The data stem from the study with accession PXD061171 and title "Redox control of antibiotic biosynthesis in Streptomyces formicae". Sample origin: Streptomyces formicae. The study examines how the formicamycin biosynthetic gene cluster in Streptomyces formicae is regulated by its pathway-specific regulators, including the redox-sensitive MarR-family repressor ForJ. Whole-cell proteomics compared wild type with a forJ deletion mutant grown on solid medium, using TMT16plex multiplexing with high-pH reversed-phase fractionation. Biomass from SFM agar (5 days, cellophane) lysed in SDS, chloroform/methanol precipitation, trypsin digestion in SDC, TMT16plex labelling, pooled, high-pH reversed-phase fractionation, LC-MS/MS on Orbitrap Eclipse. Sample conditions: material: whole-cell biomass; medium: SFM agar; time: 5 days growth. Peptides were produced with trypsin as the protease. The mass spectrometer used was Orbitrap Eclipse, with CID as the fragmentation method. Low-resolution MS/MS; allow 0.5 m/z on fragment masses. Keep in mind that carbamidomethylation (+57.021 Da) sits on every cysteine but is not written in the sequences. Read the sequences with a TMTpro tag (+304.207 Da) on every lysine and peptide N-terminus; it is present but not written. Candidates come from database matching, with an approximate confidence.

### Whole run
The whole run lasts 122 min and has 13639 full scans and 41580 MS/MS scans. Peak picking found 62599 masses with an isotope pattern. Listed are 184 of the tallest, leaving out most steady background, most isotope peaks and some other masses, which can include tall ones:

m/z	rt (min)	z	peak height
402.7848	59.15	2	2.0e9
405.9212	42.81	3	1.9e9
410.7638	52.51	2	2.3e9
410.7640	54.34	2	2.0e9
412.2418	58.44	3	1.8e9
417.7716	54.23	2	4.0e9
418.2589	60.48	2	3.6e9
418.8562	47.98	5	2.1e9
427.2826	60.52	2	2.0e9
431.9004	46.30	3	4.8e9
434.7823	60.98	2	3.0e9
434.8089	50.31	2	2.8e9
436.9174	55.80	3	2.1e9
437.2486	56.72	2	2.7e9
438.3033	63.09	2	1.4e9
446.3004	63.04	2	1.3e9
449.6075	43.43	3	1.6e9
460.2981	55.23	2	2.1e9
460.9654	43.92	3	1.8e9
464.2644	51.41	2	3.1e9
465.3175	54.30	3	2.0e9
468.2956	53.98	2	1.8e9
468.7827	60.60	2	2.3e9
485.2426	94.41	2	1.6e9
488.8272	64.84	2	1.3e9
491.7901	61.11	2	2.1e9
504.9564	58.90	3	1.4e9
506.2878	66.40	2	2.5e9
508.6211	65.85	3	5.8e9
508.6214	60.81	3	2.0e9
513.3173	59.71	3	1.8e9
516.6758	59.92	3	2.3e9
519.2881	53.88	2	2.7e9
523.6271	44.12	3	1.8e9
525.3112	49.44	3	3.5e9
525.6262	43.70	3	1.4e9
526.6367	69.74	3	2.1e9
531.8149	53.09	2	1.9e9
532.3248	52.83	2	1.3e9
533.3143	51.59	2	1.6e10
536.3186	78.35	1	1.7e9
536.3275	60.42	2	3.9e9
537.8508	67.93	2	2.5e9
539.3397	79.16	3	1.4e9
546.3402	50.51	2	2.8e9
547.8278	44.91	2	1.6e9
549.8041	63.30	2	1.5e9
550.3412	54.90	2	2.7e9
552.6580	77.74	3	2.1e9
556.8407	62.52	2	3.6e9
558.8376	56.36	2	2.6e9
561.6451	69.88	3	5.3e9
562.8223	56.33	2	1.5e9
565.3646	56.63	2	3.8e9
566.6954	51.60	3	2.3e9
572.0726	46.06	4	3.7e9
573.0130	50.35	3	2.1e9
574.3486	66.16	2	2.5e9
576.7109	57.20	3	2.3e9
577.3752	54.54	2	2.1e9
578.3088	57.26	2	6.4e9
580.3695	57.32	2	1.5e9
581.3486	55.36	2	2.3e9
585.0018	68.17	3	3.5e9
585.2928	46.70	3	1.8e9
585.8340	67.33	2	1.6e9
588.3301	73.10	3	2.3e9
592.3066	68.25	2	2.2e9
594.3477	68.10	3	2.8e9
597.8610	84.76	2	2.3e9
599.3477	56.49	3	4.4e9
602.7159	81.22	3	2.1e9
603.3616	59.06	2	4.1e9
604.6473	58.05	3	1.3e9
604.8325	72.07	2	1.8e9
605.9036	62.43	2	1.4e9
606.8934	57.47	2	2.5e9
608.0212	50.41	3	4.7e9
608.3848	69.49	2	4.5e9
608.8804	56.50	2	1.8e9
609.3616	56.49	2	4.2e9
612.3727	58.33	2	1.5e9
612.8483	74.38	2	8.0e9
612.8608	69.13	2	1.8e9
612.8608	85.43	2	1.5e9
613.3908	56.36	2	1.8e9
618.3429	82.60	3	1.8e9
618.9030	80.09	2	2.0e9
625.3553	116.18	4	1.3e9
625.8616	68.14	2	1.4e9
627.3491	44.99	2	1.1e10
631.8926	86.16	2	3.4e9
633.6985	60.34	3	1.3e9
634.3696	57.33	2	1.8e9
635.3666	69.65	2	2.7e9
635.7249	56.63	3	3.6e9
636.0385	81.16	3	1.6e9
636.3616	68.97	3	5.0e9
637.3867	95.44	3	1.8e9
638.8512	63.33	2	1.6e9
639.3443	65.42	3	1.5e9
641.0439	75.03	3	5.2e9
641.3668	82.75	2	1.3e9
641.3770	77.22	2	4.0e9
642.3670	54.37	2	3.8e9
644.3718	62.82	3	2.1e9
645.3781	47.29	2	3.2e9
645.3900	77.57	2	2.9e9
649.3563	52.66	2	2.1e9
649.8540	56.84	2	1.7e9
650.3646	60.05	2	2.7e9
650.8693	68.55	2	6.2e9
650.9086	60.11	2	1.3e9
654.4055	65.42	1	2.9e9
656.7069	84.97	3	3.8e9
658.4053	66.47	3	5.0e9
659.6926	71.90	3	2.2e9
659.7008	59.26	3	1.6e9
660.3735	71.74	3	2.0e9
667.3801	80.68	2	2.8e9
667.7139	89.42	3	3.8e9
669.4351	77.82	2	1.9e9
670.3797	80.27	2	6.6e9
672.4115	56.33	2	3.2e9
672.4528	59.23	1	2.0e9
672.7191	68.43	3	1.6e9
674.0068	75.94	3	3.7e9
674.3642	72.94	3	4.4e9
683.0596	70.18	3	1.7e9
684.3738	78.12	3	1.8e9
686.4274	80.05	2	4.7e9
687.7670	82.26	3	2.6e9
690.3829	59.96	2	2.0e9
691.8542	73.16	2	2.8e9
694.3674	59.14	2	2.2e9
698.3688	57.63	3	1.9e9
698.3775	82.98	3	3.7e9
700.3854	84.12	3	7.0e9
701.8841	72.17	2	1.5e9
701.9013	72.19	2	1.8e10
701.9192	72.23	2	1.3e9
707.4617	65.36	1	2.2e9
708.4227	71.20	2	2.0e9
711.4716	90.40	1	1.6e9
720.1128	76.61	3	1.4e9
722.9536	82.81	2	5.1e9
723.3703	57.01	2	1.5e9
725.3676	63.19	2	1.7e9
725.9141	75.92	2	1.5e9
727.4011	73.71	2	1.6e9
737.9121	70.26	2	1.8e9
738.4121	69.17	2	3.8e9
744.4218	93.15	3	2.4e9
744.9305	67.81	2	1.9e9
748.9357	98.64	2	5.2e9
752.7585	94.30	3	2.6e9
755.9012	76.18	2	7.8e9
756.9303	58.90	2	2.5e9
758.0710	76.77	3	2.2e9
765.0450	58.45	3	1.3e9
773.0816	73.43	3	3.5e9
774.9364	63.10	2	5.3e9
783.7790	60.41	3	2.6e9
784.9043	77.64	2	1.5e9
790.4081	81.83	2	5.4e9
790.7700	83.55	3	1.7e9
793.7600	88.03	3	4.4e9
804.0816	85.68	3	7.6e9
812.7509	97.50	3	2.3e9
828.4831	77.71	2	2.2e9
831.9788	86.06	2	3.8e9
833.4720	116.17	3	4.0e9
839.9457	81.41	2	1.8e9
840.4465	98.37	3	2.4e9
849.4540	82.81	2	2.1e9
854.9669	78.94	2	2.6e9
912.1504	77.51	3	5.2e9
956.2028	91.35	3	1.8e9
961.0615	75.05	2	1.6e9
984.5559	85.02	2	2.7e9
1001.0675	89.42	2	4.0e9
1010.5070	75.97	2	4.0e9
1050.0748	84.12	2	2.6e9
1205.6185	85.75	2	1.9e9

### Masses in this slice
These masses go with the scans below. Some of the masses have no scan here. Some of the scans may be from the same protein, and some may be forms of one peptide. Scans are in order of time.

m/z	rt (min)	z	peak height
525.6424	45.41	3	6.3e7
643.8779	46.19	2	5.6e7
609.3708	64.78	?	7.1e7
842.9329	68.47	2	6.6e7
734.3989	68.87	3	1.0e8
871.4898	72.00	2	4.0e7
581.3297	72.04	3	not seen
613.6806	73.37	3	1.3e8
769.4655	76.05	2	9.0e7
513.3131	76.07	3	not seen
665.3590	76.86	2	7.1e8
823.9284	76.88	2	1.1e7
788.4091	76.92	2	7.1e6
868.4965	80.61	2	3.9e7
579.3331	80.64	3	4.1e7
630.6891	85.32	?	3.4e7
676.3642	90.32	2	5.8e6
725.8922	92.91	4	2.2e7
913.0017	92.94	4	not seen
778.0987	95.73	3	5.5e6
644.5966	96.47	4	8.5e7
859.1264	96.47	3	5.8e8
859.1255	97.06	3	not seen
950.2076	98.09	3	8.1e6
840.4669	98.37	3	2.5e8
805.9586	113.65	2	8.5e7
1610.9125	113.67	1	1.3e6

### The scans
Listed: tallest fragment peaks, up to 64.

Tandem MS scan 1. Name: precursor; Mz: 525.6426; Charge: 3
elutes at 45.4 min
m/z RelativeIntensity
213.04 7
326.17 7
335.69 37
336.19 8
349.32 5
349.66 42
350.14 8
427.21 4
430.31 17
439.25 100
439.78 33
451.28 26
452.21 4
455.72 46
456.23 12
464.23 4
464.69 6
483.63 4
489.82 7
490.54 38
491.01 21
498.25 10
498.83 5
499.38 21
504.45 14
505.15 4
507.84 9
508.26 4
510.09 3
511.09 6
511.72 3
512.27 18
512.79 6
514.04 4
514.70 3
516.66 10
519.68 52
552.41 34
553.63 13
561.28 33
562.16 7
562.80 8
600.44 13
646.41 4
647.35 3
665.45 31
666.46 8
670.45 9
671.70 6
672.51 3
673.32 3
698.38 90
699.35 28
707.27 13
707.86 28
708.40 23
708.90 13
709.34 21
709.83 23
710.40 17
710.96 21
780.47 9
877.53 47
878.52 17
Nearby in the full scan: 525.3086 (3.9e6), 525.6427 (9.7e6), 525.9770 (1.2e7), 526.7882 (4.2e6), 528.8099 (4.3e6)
Peak assignments:
- y1 +K, 451.28
- y2 +T, 552.41
- y3 +L, 665.45
- y4 +D, 780.47
- y5 +P, 877.53
- y5++, 439.25
- y6++ +H, 507.84
- b3 +GQA, 561.28
- b4 +H, 698.38
- b4++, 349.66
- b6++ +PD, 455.72
- b7++ +L, 512.27
- b8++ +T, 562.80
- y5-H2O++, 430.31
- y6-H2O++, 498.83
- p-H2O+++, 519.68
- y1 isotope, 452.21
- b3 isotope, 562.16
- y3 isotope, 666.46
- b4 isotope, 699.35
- y5 isotope, 878.52
Top candidate: GQAHPDLTK (confidence 99%)

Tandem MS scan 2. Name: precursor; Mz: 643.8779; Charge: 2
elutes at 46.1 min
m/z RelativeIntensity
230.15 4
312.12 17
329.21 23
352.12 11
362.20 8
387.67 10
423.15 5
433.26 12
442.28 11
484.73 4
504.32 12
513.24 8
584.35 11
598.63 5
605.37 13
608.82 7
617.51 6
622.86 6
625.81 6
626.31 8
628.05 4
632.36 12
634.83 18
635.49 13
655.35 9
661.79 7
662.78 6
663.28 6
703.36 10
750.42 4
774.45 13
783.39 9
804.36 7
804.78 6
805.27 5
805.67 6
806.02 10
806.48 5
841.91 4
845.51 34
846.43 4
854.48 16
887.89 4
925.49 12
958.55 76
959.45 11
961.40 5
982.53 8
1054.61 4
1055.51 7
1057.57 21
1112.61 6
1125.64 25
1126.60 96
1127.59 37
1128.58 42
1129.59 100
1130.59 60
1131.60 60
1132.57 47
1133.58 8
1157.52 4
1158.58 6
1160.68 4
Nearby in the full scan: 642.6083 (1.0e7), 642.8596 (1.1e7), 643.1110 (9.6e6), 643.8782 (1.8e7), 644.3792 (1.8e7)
Peak assignments:
- y3 +PGR, 329.21
- y4 +L, 442.28
- y5 +A, 513.24
- y6 +A, 584.35
- y7 +A, 655.35
- y8 +Q, 783.39
- y9 +A, 854.48
- y10 +A, 925.49
- b1 +G, 362.20
- b2 +A, 433.26
- b3 +A, 504.32
- b4 +Q, 632.36
- b5 +A, 703.36
- b6 +A, 774.45
- b7 +A, 845.51
- b8 +L, 958.55
- b9 +P, 1055.51
- b10 +G, 1112.61
- y3-NH3, 312.12
- p-H2O++, 634.83
- b7 isotope, 846.43
- b8 isotope, 959.45
Top candidate: GAAQAAALPGR (confidence 99%)

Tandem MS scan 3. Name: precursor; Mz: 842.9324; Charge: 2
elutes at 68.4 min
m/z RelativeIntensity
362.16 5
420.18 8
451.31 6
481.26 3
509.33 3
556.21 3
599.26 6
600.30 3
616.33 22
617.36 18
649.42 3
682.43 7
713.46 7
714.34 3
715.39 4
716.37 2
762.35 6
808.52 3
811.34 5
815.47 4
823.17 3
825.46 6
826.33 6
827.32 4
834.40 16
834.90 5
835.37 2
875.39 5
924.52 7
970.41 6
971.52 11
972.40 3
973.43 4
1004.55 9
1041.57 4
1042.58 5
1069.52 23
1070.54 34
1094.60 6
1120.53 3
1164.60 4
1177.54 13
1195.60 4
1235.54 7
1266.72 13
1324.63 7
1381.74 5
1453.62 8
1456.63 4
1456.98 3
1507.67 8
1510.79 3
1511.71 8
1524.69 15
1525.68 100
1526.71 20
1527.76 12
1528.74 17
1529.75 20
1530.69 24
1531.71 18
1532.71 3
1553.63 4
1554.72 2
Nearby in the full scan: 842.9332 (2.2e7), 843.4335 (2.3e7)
Peak assignments:
- y6, 616.33
- y7 +V, 715.39
- b1 +G, 362.16
- b2 +F, 509.33
- b4 +GF, 713.46
- b6 +EQ, 970.41
- b7 +V, 1069.52
- b11, 1381.74
- b12 +E, 1510.79
- y6-NH3, 599.26
- a2, 481.26
- a7, 1041.57
- y6-NH3 isotope, 600.30
- b4 isotope, 714.34
- y7 isotope, 716.37
Top candidate: GFGFEQVPGSAER (confidence 90%)

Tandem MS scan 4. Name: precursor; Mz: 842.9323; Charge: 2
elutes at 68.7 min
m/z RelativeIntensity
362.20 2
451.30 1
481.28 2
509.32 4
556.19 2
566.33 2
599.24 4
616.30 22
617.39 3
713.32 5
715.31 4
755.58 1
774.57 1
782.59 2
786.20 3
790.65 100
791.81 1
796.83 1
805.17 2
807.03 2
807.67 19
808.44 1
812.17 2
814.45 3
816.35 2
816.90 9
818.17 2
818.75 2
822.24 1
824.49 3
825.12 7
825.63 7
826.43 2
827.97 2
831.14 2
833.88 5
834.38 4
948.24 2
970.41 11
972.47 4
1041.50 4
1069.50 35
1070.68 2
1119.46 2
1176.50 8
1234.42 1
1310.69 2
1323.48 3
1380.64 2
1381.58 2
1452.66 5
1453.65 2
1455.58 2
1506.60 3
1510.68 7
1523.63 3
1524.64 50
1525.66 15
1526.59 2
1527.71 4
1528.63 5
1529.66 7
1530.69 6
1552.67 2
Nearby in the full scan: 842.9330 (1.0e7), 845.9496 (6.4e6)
The same precursor as scan 3 and at about the same time. Recurring here: scan 3's b1, b2, b4, b6, b7, b12, y6 and y7.
Peak assignments:
- y6, 616.30
- y7 +V, 715.31
- y9 +EQ, 972.47
- y11 +GF, 1176.50
- y12 +F, 1323.48
- b1 +G, 362.20
- b2 +F, 509.32
- b3 +G, 566.33
- b4 +F, 713.32
- b6 +EQ, 970.41
- b7 +V, 1069.50
- b12, 1510.68
- y6-NH3, 599.24
- b5-H2O, 824.49
- a2, 481.28
- a5, 814.45
- a7, 1041.50
- p-H2O++, 833.88
- y6 isotope, 617.39
- b7 isotope, 1070.68
Top candidate: GFGFEQVPGSAER (confidence 99%)

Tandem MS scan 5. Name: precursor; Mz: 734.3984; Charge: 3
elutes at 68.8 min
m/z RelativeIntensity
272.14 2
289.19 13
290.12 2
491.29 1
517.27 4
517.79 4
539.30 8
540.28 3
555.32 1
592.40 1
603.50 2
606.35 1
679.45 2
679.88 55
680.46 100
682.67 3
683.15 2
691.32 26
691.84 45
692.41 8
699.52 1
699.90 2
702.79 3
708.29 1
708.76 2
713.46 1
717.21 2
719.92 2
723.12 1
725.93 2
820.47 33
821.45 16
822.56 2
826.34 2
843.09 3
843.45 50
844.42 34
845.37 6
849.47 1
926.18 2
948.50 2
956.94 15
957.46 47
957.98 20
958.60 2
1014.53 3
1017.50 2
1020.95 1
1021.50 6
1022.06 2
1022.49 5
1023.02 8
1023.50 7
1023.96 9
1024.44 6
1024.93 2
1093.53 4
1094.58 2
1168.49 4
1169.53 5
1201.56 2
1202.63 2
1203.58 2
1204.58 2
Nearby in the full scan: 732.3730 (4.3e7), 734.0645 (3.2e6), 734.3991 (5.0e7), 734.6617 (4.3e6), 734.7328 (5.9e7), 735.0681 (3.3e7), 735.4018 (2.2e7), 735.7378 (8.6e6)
Peak assignments:
- y2 +NR, 289.19
- y8, 843.45
- y11 +PLD, 1168.49
- y13++ +GR, 691.84
- b5, 820.47
- b7++ +GR, 517.27
- b10++ +PLD, 679.88
- b16++, 957.46
- b17++ +N, 1014.53
- y2-NH3, 272.14
- b5 isotope, 821.45
- y8 isotope, 844.42
Top candidate: SVTLDGRPLDPAGLTDNR (confidence 99%)

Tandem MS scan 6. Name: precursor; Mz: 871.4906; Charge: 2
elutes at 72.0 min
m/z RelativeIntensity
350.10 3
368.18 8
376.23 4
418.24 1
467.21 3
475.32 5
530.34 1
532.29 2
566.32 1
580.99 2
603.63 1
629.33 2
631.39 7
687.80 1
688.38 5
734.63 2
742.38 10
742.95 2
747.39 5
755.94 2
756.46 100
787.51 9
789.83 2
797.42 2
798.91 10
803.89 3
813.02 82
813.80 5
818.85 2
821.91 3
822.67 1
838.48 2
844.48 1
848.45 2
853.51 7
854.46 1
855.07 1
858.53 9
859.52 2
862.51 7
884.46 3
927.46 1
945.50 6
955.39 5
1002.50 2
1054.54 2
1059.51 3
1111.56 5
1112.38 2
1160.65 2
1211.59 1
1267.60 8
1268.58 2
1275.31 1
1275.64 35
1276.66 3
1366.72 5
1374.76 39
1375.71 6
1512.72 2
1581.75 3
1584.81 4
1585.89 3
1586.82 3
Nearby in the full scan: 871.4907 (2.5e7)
Peak assignments:
- y3 +HLV, 368.18
- y4 +V, 467.21
- y8, 797.42
- y9 +S, 884.46
- y10 +A, 955.39
- y12 +GV, 1111.56
- y14 +GV, 1267.60
- y15 +V, 1366.72
- b1 +A, 376.23
- b2 +V, 475.32
- b3 +G, 532.29
- b4 +V, 631.39
- b5 +G, 688.38
- b6 +V, 787.51
- b7 +A, 858.53
- b8 +S, 945.50
- b9 +G, 1002.50
- b10 +G, 1059.51
- b11 +T, 1160.65
- b12 +D, 1275.64
- b13 +V, 1374.76
- b14++ +H, 756.46
- b15++ +L, 813.02
- y3-H2O, 350.10
- p-H2O++, 862.51
- b7 isotope, 859.52
- y12 isotope, 1112.38
- y14 isotope, 1268.58
- b12 isotope, 1276.66
- b13 isotope, 1375.71
Top candidate: AVGVGVASGGTDVHLV (confidence 99%)

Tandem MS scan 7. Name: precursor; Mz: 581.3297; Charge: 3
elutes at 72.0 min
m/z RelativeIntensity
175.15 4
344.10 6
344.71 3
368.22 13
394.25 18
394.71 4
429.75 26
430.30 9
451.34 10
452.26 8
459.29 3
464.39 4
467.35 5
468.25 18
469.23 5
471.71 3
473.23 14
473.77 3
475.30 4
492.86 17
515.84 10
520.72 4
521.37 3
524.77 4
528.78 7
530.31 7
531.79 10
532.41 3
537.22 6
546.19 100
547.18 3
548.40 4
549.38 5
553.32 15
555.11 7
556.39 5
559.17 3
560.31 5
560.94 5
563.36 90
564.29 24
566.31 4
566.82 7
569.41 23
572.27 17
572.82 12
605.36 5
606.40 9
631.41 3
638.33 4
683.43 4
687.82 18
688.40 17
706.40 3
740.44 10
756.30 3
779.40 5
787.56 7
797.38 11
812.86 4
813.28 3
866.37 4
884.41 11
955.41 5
Same neutral mass as scan 6, at another charge and at about the same time. Shared peaks include that scan's b4, b5, b6, y3, y4, y8, y9 and y10.
Peak assignments:
- y3 +HLV, 368.22
- y4 +V, 467.35
- y6 +TD, 683.43
- y7 +G, 740.44
- y8 +G, 797.38
- y9 +S, 884.41
- y10 +A, 955.41
- y12++ +GV, 556.39
- b2 +AV, 475.30
- b3 +G, 532.41
- b4 +V, 631.41
- b5 +G, 688.40
- b6 +V, 787.56
- b6++, 394.25
- b7++ +A, 429.75
- b8++ +S, 473.23
- b10++ +GG, 530.31
- b12++ +TD, 638.33
- b13++ +V, 687.82
- y8-H2O, 779.40
- y9-H2O, 866.37
- b9-H2O++, 492.86
- b11-H2O++ or b11-NH3++, 572.27
Top candidate: AVGVGVASGGTDVHLV (confidence 99%)

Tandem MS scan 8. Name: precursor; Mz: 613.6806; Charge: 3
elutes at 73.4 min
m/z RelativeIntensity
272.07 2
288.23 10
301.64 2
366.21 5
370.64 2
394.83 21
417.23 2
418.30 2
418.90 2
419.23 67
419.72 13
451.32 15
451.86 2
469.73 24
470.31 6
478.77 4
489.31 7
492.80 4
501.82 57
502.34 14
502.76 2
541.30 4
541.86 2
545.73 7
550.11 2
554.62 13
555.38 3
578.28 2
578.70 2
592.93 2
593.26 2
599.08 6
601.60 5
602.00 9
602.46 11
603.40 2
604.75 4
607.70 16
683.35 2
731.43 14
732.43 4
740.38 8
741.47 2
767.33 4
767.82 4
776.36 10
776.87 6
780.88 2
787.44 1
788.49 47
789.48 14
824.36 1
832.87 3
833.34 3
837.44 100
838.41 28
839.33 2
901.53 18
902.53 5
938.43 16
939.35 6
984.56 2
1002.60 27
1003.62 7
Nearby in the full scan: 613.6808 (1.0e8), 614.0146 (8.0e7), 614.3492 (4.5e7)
Peak assignments:
- y2 +LR, 288.23
- y3 +E, 417.23
- y5 +EH, 683.35
- y6 +G, 740.38
- y7 +P, 837.44
- y7++, 419.23
- y8 +T, 938.43
- y8++, 469.73
- y10++ +GL, 554.62
- b2 +LA, 489.31
- b3 +L, 602.46
- b4 +E, 731.43
- b5 +G, 788.49
- b5++, 394.83
- b6 +L, 901.53
- b7 +T, 1002.60
- b7++, 501.82
- b12++, 776.36
- b13++ +L, 832.87
- y10-H2O++, 545.73
- b7-H2O, 984.56
- b7-H2O++, 492.80
- b8-H2O++, 541.30
- b6++ or y12+++, 451.32
- p-H2O+++, 607.70
- b3 isotope, 603.40
- b4 isotope, 732.43
- y6 isotope, 741.47
- b5 isotope, 789.48
- y7 isotope, 838.41
- b6 isotope, 902.53
- y8 isotope, 939.35
- b7 isotope, 1003.62
Top candidate: LALEGLTPGEHELR (confidence 99%)

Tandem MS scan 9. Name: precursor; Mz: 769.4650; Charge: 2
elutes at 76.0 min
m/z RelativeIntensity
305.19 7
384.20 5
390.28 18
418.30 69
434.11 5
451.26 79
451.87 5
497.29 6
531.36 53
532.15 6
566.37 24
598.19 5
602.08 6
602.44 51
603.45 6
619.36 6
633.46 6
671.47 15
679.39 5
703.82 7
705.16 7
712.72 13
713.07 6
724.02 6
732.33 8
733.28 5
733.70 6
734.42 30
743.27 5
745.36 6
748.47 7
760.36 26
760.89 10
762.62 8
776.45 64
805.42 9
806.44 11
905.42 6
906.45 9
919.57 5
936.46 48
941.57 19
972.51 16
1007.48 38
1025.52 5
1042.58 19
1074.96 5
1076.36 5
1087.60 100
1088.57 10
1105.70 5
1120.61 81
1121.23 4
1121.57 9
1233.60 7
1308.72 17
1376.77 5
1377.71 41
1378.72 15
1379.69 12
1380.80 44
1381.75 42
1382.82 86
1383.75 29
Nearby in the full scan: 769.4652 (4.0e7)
Peak assignments:
- y1 +K, 451.26
- y2 +D, 566.37
- y3 +L, 679.39
- y4 +P, 776.45
- y5 +C, 936.46
- y6 +A, 1007.48
- y7 +L, 1120.61
- b1 +I, 418.30
- b2 +L, 531.36
- b3 +A, 602.44
- b6 +CPL, 972.51
- b7 +D, 1087.60
- b4-NH3, 745.36
- a1, 390.28
- a4, 734.42
- p-H2O++, 760.36
- b3 isotope, 603.45
- b7 isotope, 1088.57
Top candidate: ILACPLDK (confidence 99%)

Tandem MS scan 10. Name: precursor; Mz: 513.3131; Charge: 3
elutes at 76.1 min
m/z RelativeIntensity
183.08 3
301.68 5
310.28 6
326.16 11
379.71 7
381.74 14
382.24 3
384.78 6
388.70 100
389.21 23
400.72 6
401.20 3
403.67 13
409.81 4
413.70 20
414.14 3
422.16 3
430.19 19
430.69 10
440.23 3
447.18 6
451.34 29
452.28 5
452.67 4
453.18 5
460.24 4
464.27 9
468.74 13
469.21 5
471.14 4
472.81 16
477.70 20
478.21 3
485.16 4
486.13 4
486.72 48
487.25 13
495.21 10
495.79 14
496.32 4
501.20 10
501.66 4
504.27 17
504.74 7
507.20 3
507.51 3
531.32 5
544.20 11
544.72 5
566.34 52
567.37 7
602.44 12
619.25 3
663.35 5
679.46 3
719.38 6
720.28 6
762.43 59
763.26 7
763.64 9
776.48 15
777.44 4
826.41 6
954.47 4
Same neutral mass as scan 9, at another charge and at about the same time. Shared peaks include that scan's b2, b3, y1, y2, y3 and y4.
Peak assignments:
- y1 +K, 451.34
- y2 +D, 566.34
- y3 +L, 679.46
- y4 +P, 776.48
- y4++, 388.70
- y5++ +C, 468.74
- y6++ +A, 504.27
- b2 +IL, 531.32
- b3 +A, 602.44
- b4 +C, 762.43
- b4++, 381.74
- b5++ +P, 430.19
- b6++ +L, 486.72
- b7++ +D, 544.20
- b6-H2O++, 477.70
- y1 isotope, 452.28
- y2 isotope, 567.37
- b4 isotope, 763.26
- y4 isotope, 777.44
Top candidate: ILACPLDK (confidence 99%)

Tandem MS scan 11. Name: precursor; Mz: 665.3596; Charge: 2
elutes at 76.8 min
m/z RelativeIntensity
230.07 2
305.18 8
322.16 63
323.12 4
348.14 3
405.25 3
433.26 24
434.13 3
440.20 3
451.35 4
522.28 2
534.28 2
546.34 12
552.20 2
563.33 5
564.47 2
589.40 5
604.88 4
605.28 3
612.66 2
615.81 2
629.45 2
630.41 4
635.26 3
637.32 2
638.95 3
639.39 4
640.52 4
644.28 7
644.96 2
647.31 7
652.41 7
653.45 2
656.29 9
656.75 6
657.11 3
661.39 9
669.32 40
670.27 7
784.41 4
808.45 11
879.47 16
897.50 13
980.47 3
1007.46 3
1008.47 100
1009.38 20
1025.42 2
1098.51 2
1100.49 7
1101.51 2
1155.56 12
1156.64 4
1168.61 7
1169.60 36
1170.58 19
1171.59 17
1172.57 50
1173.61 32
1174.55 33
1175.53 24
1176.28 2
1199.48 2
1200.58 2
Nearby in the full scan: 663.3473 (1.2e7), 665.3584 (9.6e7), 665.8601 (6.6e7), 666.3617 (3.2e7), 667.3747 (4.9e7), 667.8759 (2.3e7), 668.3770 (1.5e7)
Peak assignments:
- y2 +FR, 322.16
- y3 +E, 451.35
- y4 +A, 522.28
- y5 +F, 669.32
- y6 +D, 784.41
- y7 +L, 897.50
- b1 +Q, 433.26
- b2 +L, 546.34
- b3 +D, 661.39
- b4 +F, 808.45
- b5 +A, 879.47
- b6 +E, 1008.47
- b7 +F, 1155.56
- y2-NH3, 305.18
- b3-NH3, 644.28
- a1, 405.25
- p-H2O++, 656.29
- y5 isotope, 670.27
- b6 isotope, 1009.38
- b7 isotope, 1156.64
Top candidate: QLDFAEFR (confidence 99%)

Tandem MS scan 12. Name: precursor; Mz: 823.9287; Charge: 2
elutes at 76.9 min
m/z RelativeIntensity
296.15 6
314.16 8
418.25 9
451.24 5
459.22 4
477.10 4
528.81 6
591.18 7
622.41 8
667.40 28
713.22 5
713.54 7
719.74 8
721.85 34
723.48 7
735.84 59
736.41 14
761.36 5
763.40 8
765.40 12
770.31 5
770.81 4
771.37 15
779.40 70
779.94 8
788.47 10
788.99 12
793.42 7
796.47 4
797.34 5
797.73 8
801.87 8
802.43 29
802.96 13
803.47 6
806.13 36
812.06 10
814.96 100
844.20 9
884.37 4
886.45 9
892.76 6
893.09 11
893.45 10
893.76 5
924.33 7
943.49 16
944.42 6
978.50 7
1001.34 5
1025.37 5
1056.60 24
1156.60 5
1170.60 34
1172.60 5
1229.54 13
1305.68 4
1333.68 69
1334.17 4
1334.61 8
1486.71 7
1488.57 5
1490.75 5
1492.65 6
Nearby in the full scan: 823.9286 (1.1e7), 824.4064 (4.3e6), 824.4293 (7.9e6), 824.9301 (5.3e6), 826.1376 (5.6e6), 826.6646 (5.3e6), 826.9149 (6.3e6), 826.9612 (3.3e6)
Peak assignments:
- y3 +HSA, 314.16
- y4 +Y, 477.10
- y5 +N, 591.18
- y7 +GI, 761.36
- y8 +Y, 924.33
- y9 +T, 1025.37
- y10 +F, 1172.60
- y11 +G, 1229.54
- b1 +I, 418.25
- b3 +GF, 622.41
- b4 +T, 723.48
- b5 +Y, 886.45
- b6 +G, 943.49
- b7 +I, 1056.60
- b8 +N, 1170.60
- b9 +Y, 1333.68
- b10++ +H, 735.84
- b11++ +S, 779.40
- y3-H2O, 296.15
- y4-H2O, 459.22
- a9, 1305.68
- p-H2O++, 814.96
- b6 isotope, 944.42
Top candidate: IGFTYGINYHSA (confidence 99%)

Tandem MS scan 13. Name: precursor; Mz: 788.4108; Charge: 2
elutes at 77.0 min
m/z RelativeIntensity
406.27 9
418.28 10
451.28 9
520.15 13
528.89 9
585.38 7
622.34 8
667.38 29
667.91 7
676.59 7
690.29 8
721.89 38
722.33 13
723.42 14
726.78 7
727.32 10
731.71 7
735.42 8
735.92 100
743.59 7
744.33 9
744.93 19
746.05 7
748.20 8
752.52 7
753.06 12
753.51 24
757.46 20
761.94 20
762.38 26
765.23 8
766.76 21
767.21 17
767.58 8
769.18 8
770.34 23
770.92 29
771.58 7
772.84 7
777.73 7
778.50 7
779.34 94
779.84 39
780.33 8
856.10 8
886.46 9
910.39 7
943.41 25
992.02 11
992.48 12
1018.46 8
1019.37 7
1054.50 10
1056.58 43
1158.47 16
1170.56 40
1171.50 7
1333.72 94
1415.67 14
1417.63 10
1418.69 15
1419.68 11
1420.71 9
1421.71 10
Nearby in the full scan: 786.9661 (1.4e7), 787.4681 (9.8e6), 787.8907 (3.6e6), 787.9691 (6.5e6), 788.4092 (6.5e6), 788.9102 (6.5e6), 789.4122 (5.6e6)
Relative to scan 12, the neutral mass is about 71.04 Da lighter. The peaks in common include that scan's b3, b4, b5, b6, b7, b8, b9 and b10++. Shifted by that mass: scan 12's y4 to 406.27 (y3 here), y5 to 520.15 (y4 here), y7 to 690.29 (y6 here), y11 to 1158.47 (y10 here).
Peak assignments:
- y3 +YHS, 406.27
- y4 +N, 520.15
- y6 +GI, 690.29
- y10, 1158.47
- b1 +I, 418.28
- b3 +GF, 622.34
- b4 +T, 723.42
- b5 +Y, 886.46
- b6 +G, 943.41
- b7 +I, 1056.58
- b8 +N, 1170.56
- b9 +Y, 1333.72
- b10++ +H, 735.92
- p-H2O++, 779.34
- b8 isotope, 1171.50
Top candidate: IGFTYGINYHS (confidence 99%)

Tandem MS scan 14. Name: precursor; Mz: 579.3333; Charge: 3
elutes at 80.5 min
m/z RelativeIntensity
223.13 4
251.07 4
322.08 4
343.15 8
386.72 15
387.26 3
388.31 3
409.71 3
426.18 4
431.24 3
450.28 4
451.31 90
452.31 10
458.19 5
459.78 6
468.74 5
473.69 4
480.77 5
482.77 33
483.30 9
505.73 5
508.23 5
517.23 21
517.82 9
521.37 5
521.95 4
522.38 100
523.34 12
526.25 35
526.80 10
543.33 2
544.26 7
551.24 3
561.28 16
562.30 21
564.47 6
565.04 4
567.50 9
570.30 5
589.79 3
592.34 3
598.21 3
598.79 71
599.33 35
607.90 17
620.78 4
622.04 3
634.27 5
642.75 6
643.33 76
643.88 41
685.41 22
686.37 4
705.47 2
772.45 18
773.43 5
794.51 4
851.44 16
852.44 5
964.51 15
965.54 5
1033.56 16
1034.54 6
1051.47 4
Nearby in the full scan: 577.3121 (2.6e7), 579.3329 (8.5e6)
Peak assignments:
- y1 +K, 451.31
- y2 +A, 522.38
- y3 +Y, 685.41
- y3++, 343.15
- y4 +S, 772.45
- y4++, 386.72
- b4, 794.51
- b5 +G, 851.44
- b5++, 426.18
- b6 +I, 964.51
- b6++, 482.77
- b7++ +S, 526.25
- b8++ +Y, 607.90
- b9++ +A, 643.33
- b7-H2O, 1033.56
- b7-H2O++, 517.23
- b8-H2O++, 598.79
- y1 isotope, 452.31
- y2 isotope, 523.34
- y3 isotope, 686.37
- y4 isotope, 773.43
- b5 isotope, 852.44
- b6 isotope, 965.54
Top candidate: LNFDGISYAK (confidence 99%)

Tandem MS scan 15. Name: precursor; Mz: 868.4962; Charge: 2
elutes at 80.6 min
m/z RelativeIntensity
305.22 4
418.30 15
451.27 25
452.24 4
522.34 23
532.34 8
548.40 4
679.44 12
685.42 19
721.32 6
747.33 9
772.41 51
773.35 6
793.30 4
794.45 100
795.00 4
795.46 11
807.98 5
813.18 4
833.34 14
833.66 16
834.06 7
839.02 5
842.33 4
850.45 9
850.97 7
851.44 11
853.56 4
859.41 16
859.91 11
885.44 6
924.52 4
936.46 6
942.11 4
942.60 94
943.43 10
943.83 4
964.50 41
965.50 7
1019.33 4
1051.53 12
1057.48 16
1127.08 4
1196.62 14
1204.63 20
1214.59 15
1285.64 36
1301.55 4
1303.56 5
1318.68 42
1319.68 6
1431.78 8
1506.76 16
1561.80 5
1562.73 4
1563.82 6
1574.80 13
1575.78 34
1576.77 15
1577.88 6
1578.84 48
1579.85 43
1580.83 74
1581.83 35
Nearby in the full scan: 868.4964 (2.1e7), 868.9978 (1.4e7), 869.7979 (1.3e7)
Same neutral mass as scan 14, in a different charge state and at about the same time. Shared peaks include scan 14's b4, b5, b6, y1, y2, y3 and y4.
Peak assignments:
- y1 +K, 451.27
- y2 +A, 522.34
- y3 +Y, 685.42
- y4 +S, 772.41
- y5 +I, 885.44
- y6 +G, 942.60
- y7 +D, 1057.48
- y8 +F, 1204.63
- y9 +N, 1318.68
- b1 +L, 418.30
- b2 +N, 532.34
- b3 +F, 679.44
- b4 +D, 794.45
- b5 +G, 851.44
- b6 +I, 964.50
- b7 +S, 1051.53
- b8 +Y, 1214.59
- b9 +A, 1285.64
- y6-H2O, 924.52
- y9-NH3, 1301.55
- b5-H2O, 833.34
- b8-H2O, 1196.62
- a6, 936.46
- p-H2O++, 859.41
- y1 isotope, 452.24
- y4 isotope, 773.35
- y6 isotope, 943.43
- b6 isotope, 965.50
- y9 isotope, 1319.68
Top candidate: LNFDGISYAK (confidence 99%)

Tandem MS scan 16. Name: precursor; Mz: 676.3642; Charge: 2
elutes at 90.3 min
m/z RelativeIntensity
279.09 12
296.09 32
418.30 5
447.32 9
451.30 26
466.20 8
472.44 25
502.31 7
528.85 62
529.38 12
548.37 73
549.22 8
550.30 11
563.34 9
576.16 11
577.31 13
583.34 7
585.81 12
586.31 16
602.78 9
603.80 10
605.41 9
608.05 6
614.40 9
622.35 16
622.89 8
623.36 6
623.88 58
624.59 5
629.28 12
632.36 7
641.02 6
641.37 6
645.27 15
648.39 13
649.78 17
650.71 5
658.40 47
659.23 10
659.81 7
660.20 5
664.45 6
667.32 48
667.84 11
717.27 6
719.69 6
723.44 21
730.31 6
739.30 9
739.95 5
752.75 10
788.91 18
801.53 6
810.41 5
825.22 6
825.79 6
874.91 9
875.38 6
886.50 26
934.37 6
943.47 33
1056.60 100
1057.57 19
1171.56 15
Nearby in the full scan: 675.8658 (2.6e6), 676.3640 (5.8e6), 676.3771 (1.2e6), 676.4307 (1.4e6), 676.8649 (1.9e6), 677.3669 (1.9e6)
Relative to scan 13, this peptide measures about 224.09 Da lighter. Recurring here: that scan's b1, b3, b4, b5, b6 and b7. Moved by the same mass: scan 13's y4 to 296.09 (y2 here), y6 to 466.20 (y4 here), y10 to 934.37 (y8 here).
Peak assignments:
- y2 +NY, 296.09
- y4 +GI, 466.20
- y5 +Y, 629.28
- y6 +T, 730.31
- y8 +GF, 934.37
- b1 +I, 418.30
- b3 +GF, 622.35
- b4 +T, 723.44
- b5 +Y, 886.50
- b6 +G, 943.47
- b7 +I, 1056.60
- y2-NH3, 279.09
- a2, 447.32
- p-H2O++, 667.32
- b7 isotope, 1057.57
Top candidate: IGFTYGINY (confidence 99%)

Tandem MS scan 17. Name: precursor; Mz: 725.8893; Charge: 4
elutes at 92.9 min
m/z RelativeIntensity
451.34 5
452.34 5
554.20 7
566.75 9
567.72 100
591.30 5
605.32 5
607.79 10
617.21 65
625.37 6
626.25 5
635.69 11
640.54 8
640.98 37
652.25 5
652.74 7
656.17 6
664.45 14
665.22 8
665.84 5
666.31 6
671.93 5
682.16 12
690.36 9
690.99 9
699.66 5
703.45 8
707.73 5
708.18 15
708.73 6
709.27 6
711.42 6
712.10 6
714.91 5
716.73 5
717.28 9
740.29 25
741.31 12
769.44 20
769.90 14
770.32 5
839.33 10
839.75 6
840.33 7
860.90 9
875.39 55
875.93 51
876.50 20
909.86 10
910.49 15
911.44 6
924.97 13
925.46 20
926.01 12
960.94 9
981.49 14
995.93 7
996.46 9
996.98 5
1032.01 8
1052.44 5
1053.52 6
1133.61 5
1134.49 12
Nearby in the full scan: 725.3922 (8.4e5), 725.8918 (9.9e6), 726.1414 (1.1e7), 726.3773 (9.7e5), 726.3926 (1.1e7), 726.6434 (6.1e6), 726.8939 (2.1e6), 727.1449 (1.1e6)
Peak assignments:
- y4, 554.20
- y5 +A, 625.37
- y6 +D, 740.29
- y7 +V, 839.33
- y8 +A, 910.49
- y9 +A, 981.49
- y10 +A, 1052.44
- y16++, 860.90
- y19+++ +PLH, 690.36
- b11++, 769.44
- b13++ +PD, 875.39
- b14++ +V, 925.46
- b15++ +A, 960.94
- b16++ +A, 996.46
- b17++ +A, 1032.01
- y11-NH3, 1134.49
- y6 isotope, 741.31
- y8 isotope, 911.44
Top candidate: SLLNTPLHELDPDVAAAVDAELHR (confidence 99%)

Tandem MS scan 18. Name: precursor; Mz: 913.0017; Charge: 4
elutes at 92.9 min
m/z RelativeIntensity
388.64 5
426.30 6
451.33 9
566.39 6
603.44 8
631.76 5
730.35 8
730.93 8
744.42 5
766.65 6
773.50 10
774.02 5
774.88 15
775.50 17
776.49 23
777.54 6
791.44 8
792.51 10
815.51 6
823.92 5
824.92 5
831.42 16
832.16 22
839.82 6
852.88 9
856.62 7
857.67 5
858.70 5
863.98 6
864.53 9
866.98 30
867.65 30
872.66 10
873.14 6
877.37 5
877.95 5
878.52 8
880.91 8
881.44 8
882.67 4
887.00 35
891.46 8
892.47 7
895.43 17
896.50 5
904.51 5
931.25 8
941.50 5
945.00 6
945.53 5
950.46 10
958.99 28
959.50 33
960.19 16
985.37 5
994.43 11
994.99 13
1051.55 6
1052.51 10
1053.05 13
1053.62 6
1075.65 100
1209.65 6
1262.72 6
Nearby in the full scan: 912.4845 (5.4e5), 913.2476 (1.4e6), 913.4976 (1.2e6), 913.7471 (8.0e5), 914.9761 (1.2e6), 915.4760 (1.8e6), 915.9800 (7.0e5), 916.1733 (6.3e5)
Peak assignments:
- y1 +K, 451.33
- y2 +D, 566.39
- y4 +PL, 776.49
- y12++, 773.50
- y16++, 959.50
- y17++ +A, 994.99
- b3 +LNA, 603.44
- b6 +PGV, 856.62
- b10, 1262.72
- b14++, 774.88
- b15++ +L, 831.42
- b16++ +A, 866.98
- b17++ +G, 895.43
- b18++ +V, 945.00
- b20++ +NT, 1053.05
- y4 isotope, 777.54
- b6 isotope, 857.67
Top candidate: LNAPGVTSFAGTGALAGVNTPLAGTDTNPLDK (confidence 90%)

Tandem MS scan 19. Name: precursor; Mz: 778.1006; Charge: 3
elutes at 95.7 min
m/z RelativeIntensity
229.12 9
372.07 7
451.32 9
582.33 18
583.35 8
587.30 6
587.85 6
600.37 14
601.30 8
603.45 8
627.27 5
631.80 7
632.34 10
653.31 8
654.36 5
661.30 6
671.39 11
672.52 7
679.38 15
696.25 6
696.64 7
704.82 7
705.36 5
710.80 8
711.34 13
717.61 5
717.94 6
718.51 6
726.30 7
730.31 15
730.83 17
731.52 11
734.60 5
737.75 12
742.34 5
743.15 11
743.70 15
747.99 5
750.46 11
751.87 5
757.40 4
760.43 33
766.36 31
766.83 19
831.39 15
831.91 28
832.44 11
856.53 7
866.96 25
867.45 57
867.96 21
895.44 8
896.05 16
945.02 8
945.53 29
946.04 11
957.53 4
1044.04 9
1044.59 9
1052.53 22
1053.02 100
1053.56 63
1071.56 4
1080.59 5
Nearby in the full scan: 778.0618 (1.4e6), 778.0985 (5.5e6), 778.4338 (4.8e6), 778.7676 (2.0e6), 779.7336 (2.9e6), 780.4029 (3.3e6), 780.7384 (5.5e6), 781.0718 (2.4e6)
Compared with scan 18, this peptide measures about 1316.70 Da lighter. The peaks in common include scan 18's b3, b6, b15++, b16++ and b20++.
Peak assignments:
- y2 +PL, 229.12
- y6, 600.37
- y7 +A, 671.39
- b3 +LNA, 603.45
- b5 +PG, 757.40
- b6 +V, 856.53
- b7 +T, 957.53
- b8 +S, 1044.59
- b12++, 711.34
- b15++ +GAL, 831.91
- b16++ +A, 867.45
- b18++ +GV, 945.53
- b20++ +NT, 1053.02
- y6-H2O, 582.33
- y7-H2O, 653.31
- y12-NH3, 1053.56
- b14-H2O++ or y8-H2O, 766.36
- b17++ or y10-NH3, 895.44
- y6-H2O isotope, 583.35
Top candidate: LNAPGVTSFAGTGALAGVNTPL (confidence 90%)

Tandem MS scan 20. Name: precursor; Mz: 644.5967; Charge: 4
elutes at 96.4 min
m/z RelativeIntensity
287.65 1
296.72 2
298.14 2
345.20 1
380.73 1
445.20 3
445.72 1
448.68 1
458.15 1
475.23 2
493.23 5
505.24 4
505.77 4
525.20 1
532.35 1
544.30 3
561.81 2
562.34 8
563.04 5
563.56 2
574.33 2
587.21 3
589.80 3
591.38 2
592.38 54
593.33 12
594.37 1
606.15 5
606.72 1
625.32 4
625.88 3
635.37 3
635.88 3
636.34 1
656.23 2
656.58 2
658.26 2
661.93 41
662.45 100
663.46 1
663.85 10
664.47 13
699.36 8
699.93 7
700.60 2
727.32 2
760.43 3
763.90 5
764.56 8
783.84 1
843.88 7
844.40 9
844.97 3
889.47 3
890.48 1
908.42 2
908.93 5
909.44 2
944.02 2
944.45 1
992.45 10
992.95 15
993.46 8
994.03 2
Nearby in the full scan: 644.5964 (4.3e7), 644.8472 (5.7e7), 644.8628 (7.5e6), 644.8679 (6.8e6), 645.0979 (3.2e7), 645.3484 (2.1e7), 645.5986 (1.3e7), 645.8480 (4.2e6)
Peak assignments:
- y9++, 562.34
- y10++ +F, 635.37
- y11++ +G, 663.85
- y12++ +A, 699.36
- y13++ +E, 763.90
- y14++ +C, 844.40
- y15++ +E, 908.42
- y17++ +PA, 992.95
- y17+++, 662.45
- b2 +ST, 493.23
- b3 +V, 592.38
- b5 +PA, 760.43
- b6 +E, 889.47
- b2-H2O, 475.23
- b3-H2O, 574.33
- b3 isotope, 593.33
- b6 isotope, 890.48
Top candidate: STVPAECEAGFLINLHPFLR (confidence 99%)

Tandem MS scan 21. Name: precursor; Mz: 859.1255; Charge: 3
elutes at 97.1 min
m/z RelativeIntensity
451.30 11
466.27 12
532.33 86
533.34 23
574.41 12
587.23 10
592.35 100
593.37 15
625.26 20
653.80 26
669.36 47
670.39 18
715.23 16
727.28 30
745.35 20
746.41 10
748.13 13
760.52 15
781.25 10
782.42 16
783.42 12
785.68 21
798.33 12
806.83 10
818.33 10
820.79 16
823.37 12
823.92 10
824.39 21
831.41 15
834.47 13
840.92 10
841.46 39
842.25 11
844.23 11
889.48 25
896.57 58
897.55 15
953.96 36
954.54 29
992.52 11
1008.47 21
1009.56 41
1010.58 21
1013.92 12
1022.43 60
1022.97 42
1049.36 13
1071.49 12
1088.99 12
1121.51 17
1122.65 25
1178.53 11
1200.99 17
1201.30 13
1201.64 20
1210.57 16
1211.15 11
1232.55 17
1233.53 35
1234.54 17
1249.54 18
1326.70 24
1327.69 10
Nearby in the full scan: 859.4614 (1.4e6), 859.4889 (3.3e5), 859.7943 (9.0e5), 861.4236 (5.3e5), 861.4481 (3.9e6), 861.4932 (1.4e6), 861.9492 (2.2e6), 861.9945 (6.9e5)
The same neutral mass as scan 20, in a different charge state. Recurring here: that scan's b3, b5, b6 and y14++.
Peak assignments:
- y4, 532.33
- y5 +H, 669.36
- y6 +L, 782.42
- y7 +N, 896.57
- y8 +I, 1009.56
- y9 +L, 1122.65
- y11 +GF, 1326.70
- y14++ +CEA, 844.23
- b3 +STV, 592.35
- b5 +PA, 760.52
- b6 +E, 889.48
- b8 +CE, 1178.53
- b9 +A, 1249.54
- b10++ +G, 653.80
- b11++ +F, 727.28
- b13++ +LI, 840.92
- b15++ +NL, 953.96
- b16++ +H, 1022.43
- b17++ +P, 1071.49
- b19++ +FL, 1201.30
- b13-H2O++, 831.41
- y17++ or y8-NH3, 992.52
- y4 isotope, 533.34
- b3 isotope, 593.37
- y5 isotope, 670.39
- y8 isotope, 1010.58
- y11 isotope, 1327.69
Top candidate: STVPAECEAGFLINLHPFLR (confidence 99%)

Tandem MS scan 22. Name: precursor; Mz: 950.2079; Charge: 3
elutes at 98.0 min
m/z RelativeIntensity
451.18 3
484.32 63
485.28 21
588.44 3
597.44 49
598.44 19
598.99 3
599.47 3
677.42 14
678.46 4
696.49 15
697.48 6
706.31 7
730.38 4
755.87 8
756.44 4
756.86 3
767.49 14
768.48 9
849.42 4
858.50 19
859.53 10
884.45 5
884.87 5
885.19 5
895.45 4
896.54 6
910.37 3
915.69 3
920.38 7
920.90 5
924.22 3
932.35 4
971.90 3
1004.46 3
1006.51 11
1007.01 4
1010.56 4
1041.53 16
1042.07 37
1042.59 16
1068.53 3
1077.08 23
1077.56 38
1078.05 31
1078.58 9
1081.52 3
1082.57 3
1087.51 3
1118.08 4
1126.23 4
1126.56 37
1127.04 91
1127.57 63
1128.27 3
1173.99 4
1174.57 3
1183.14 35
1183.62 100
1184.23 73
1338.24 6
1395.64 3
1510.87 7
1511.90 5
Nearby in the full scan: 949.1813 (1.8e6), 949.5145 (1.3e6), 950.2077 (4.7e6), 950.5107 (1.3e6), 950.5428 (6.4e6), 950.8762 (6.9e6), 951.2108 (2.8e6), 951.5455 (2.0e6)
Peak assignments:
- y4, 484.32
- y5 +I, 597.44
- y6 +V, 696.49
- y7 +A, 767.49
- y9 +GA, 895.45
- y10 +D, 1010.56
- y11 +A, 1081.52
- b3 +AVL, 588.44
- b5 +AA, 730.38
- b6 +Q, 858.50
- b12, 1510.87
- b12++, 755.87
- b15++ +GEA, 884.45
- b18++ +ADG, 1006.51
- b19++ +A, 1041.53
- b20++ +A, 1077.56
- b21++ +V, 1127.04
- b22++ +I, 1183.14
- y4 isotope, 485.28
- y5 isotope, 598.44
- y6 isotope, 697.48
- y7 isotope, 768.48
- b6 isotope, 859.53
- b12 isotope, 1511.90
Top candidate: AVLAAQPDIEVVGEAADGAAVIPLVR (confidence 99%)

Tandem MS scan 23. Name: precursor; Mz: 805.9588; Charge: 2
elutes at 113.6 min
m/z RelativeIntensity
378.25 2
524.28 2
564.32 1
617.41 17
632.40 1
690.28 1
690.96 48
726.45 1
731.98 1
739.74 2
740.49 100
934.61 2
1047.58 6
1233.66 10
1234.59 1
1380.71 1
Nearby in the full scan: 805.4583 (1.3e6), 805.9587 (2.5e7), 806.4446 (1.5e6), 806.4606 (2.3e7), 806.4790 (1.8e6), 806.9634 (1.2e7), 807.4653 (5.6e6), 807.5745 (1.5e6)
Peak assignments:
- y3 +FVL, 378.25
- y4 +W, 564.32
- b7, 1047.58
- b8 +W, 1233.66
- b8++, 617.41
- b9 +F, 1380.71
- b8 isotope, 1234.59
Top candidate: LVNSSELWFVL (confidence 90%)

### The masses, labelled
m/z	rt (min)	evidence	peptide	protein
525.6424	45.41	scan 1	GQAHPDLTK	Zinc carboxypeptidase (A0A291Q522)
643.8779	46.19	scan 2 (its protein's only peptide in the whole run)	GAAQAAALPGR	Phosphatase (A0A291Q4U6) (rests on one peptide)
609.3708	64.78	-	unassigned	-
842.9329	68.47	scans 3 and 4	GFGFEQVPGSAER	Zinc carboxypeptidase (A0A291Q522)
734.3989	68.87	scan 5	SVTLDGRPLDPAGLTDNR	Aminopeptidase N (A0A291Q691)
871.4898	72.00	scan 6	AVGVGVASGGTDVHLV	glyA
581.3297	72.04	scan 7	AVGVGVASGGTDVHLV	glyA
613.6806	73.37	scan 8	LALEGLTPGEHELR	Aminopeptidase N (A0A291Q691)
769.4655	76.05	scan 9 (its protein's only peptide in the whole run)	ILACPLDK	Protein YcaR in KDO2-Lipid A biosynthesis cluster (A0A291Q7W3) (rests on one peptide)
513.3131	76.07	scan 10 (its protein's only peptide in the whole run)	ILACPLDK	Protein YcaR in KDO2-Lipid A biosynthesis cluster (A0A291Q7W3) (rests on one peptide)
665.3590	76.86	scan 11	QLDFAEFR	glyA
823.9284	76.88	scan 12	IGFTYGINYHSA	Zinc carboxypeptidase (A0A291Q522)
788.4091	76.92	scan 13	IGFTYGINYHS	Zinc carboxypeptidase (A0A291Q522)
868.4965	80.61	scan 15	LNFDGISYAK	Aminopeptidase N (A0A291Q691)
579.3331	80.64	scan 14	LNFDGISYAK	Aminopeptidase N (A0A291Q691)
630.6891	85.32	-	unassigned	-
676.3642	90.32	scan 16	IGFTYGINY	Zinc carboxypeptidase (A0A291Q522)
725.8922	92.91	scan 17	SLLNTPLHELDPDVAAAVDAELHR	glyA
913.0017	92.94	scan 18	LNAPGVTSFAGTGALAGVNTPLAGTDTNPLDK	Zinc carboxypeptidase (A0A291Q522)
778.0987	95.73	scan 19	LNAPGVTSFAGTGALAGVNTPL	Zinc carboxypeptidase (A0A291Q522)
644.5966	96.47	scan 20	STVPAECEAGFLINLHPFLR	Zinc carboxypeptidase (A0A291Q522)
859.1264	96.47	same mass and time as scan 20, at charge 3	STVPAECEAGFLINLHPFLR	Zinc carboxypeptidase (A0A291Q522)
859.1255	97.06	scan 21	STVPAECEAGFLINLHPFLR	Zinc carboxypeptidase (A0A291Q522)
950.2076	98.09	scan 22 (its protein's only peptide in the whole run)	AVLAAQPDIEVVGEAADGAAVIPLVR	Putative two-component system response regulator (A0A291Q123) (rests on one peptide)
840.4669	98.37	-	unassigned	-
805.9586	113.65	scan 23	LVNSSELWFVL	Zinc carboxypeptidase (A0A291Q522)
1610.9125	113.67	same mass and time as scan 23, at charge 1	LVNSSELWFVL	Zinc carboxypeptidase (A0A291Q522)

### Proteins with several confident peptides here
- Scans 1, 3, 4, 12, 13, 16, 18, 19, 20, 21 and 23: 9 peptides of Zinc carboxypeptidase (KY5_1872c, A0A291Q522). These scans cover residues 137-145, 215-225, 310-321, 674-705, 816-835 and 960-972 of its 985 residues.
- Scans 5, 8, 14 and 15: 3 peptides of Aminopeptidase N (KY5_1979c, A0A291Q691). These scans cover residues 65-96 and 376-385 of its 842 residues.
- Scans 6, 7, 11 and 17: 3 peptides of Serine hydroxymethyltransferase (glyA, A0A291QG22). These scans cover residues 2-25, 180-187 and 307-322 of its 420 residues.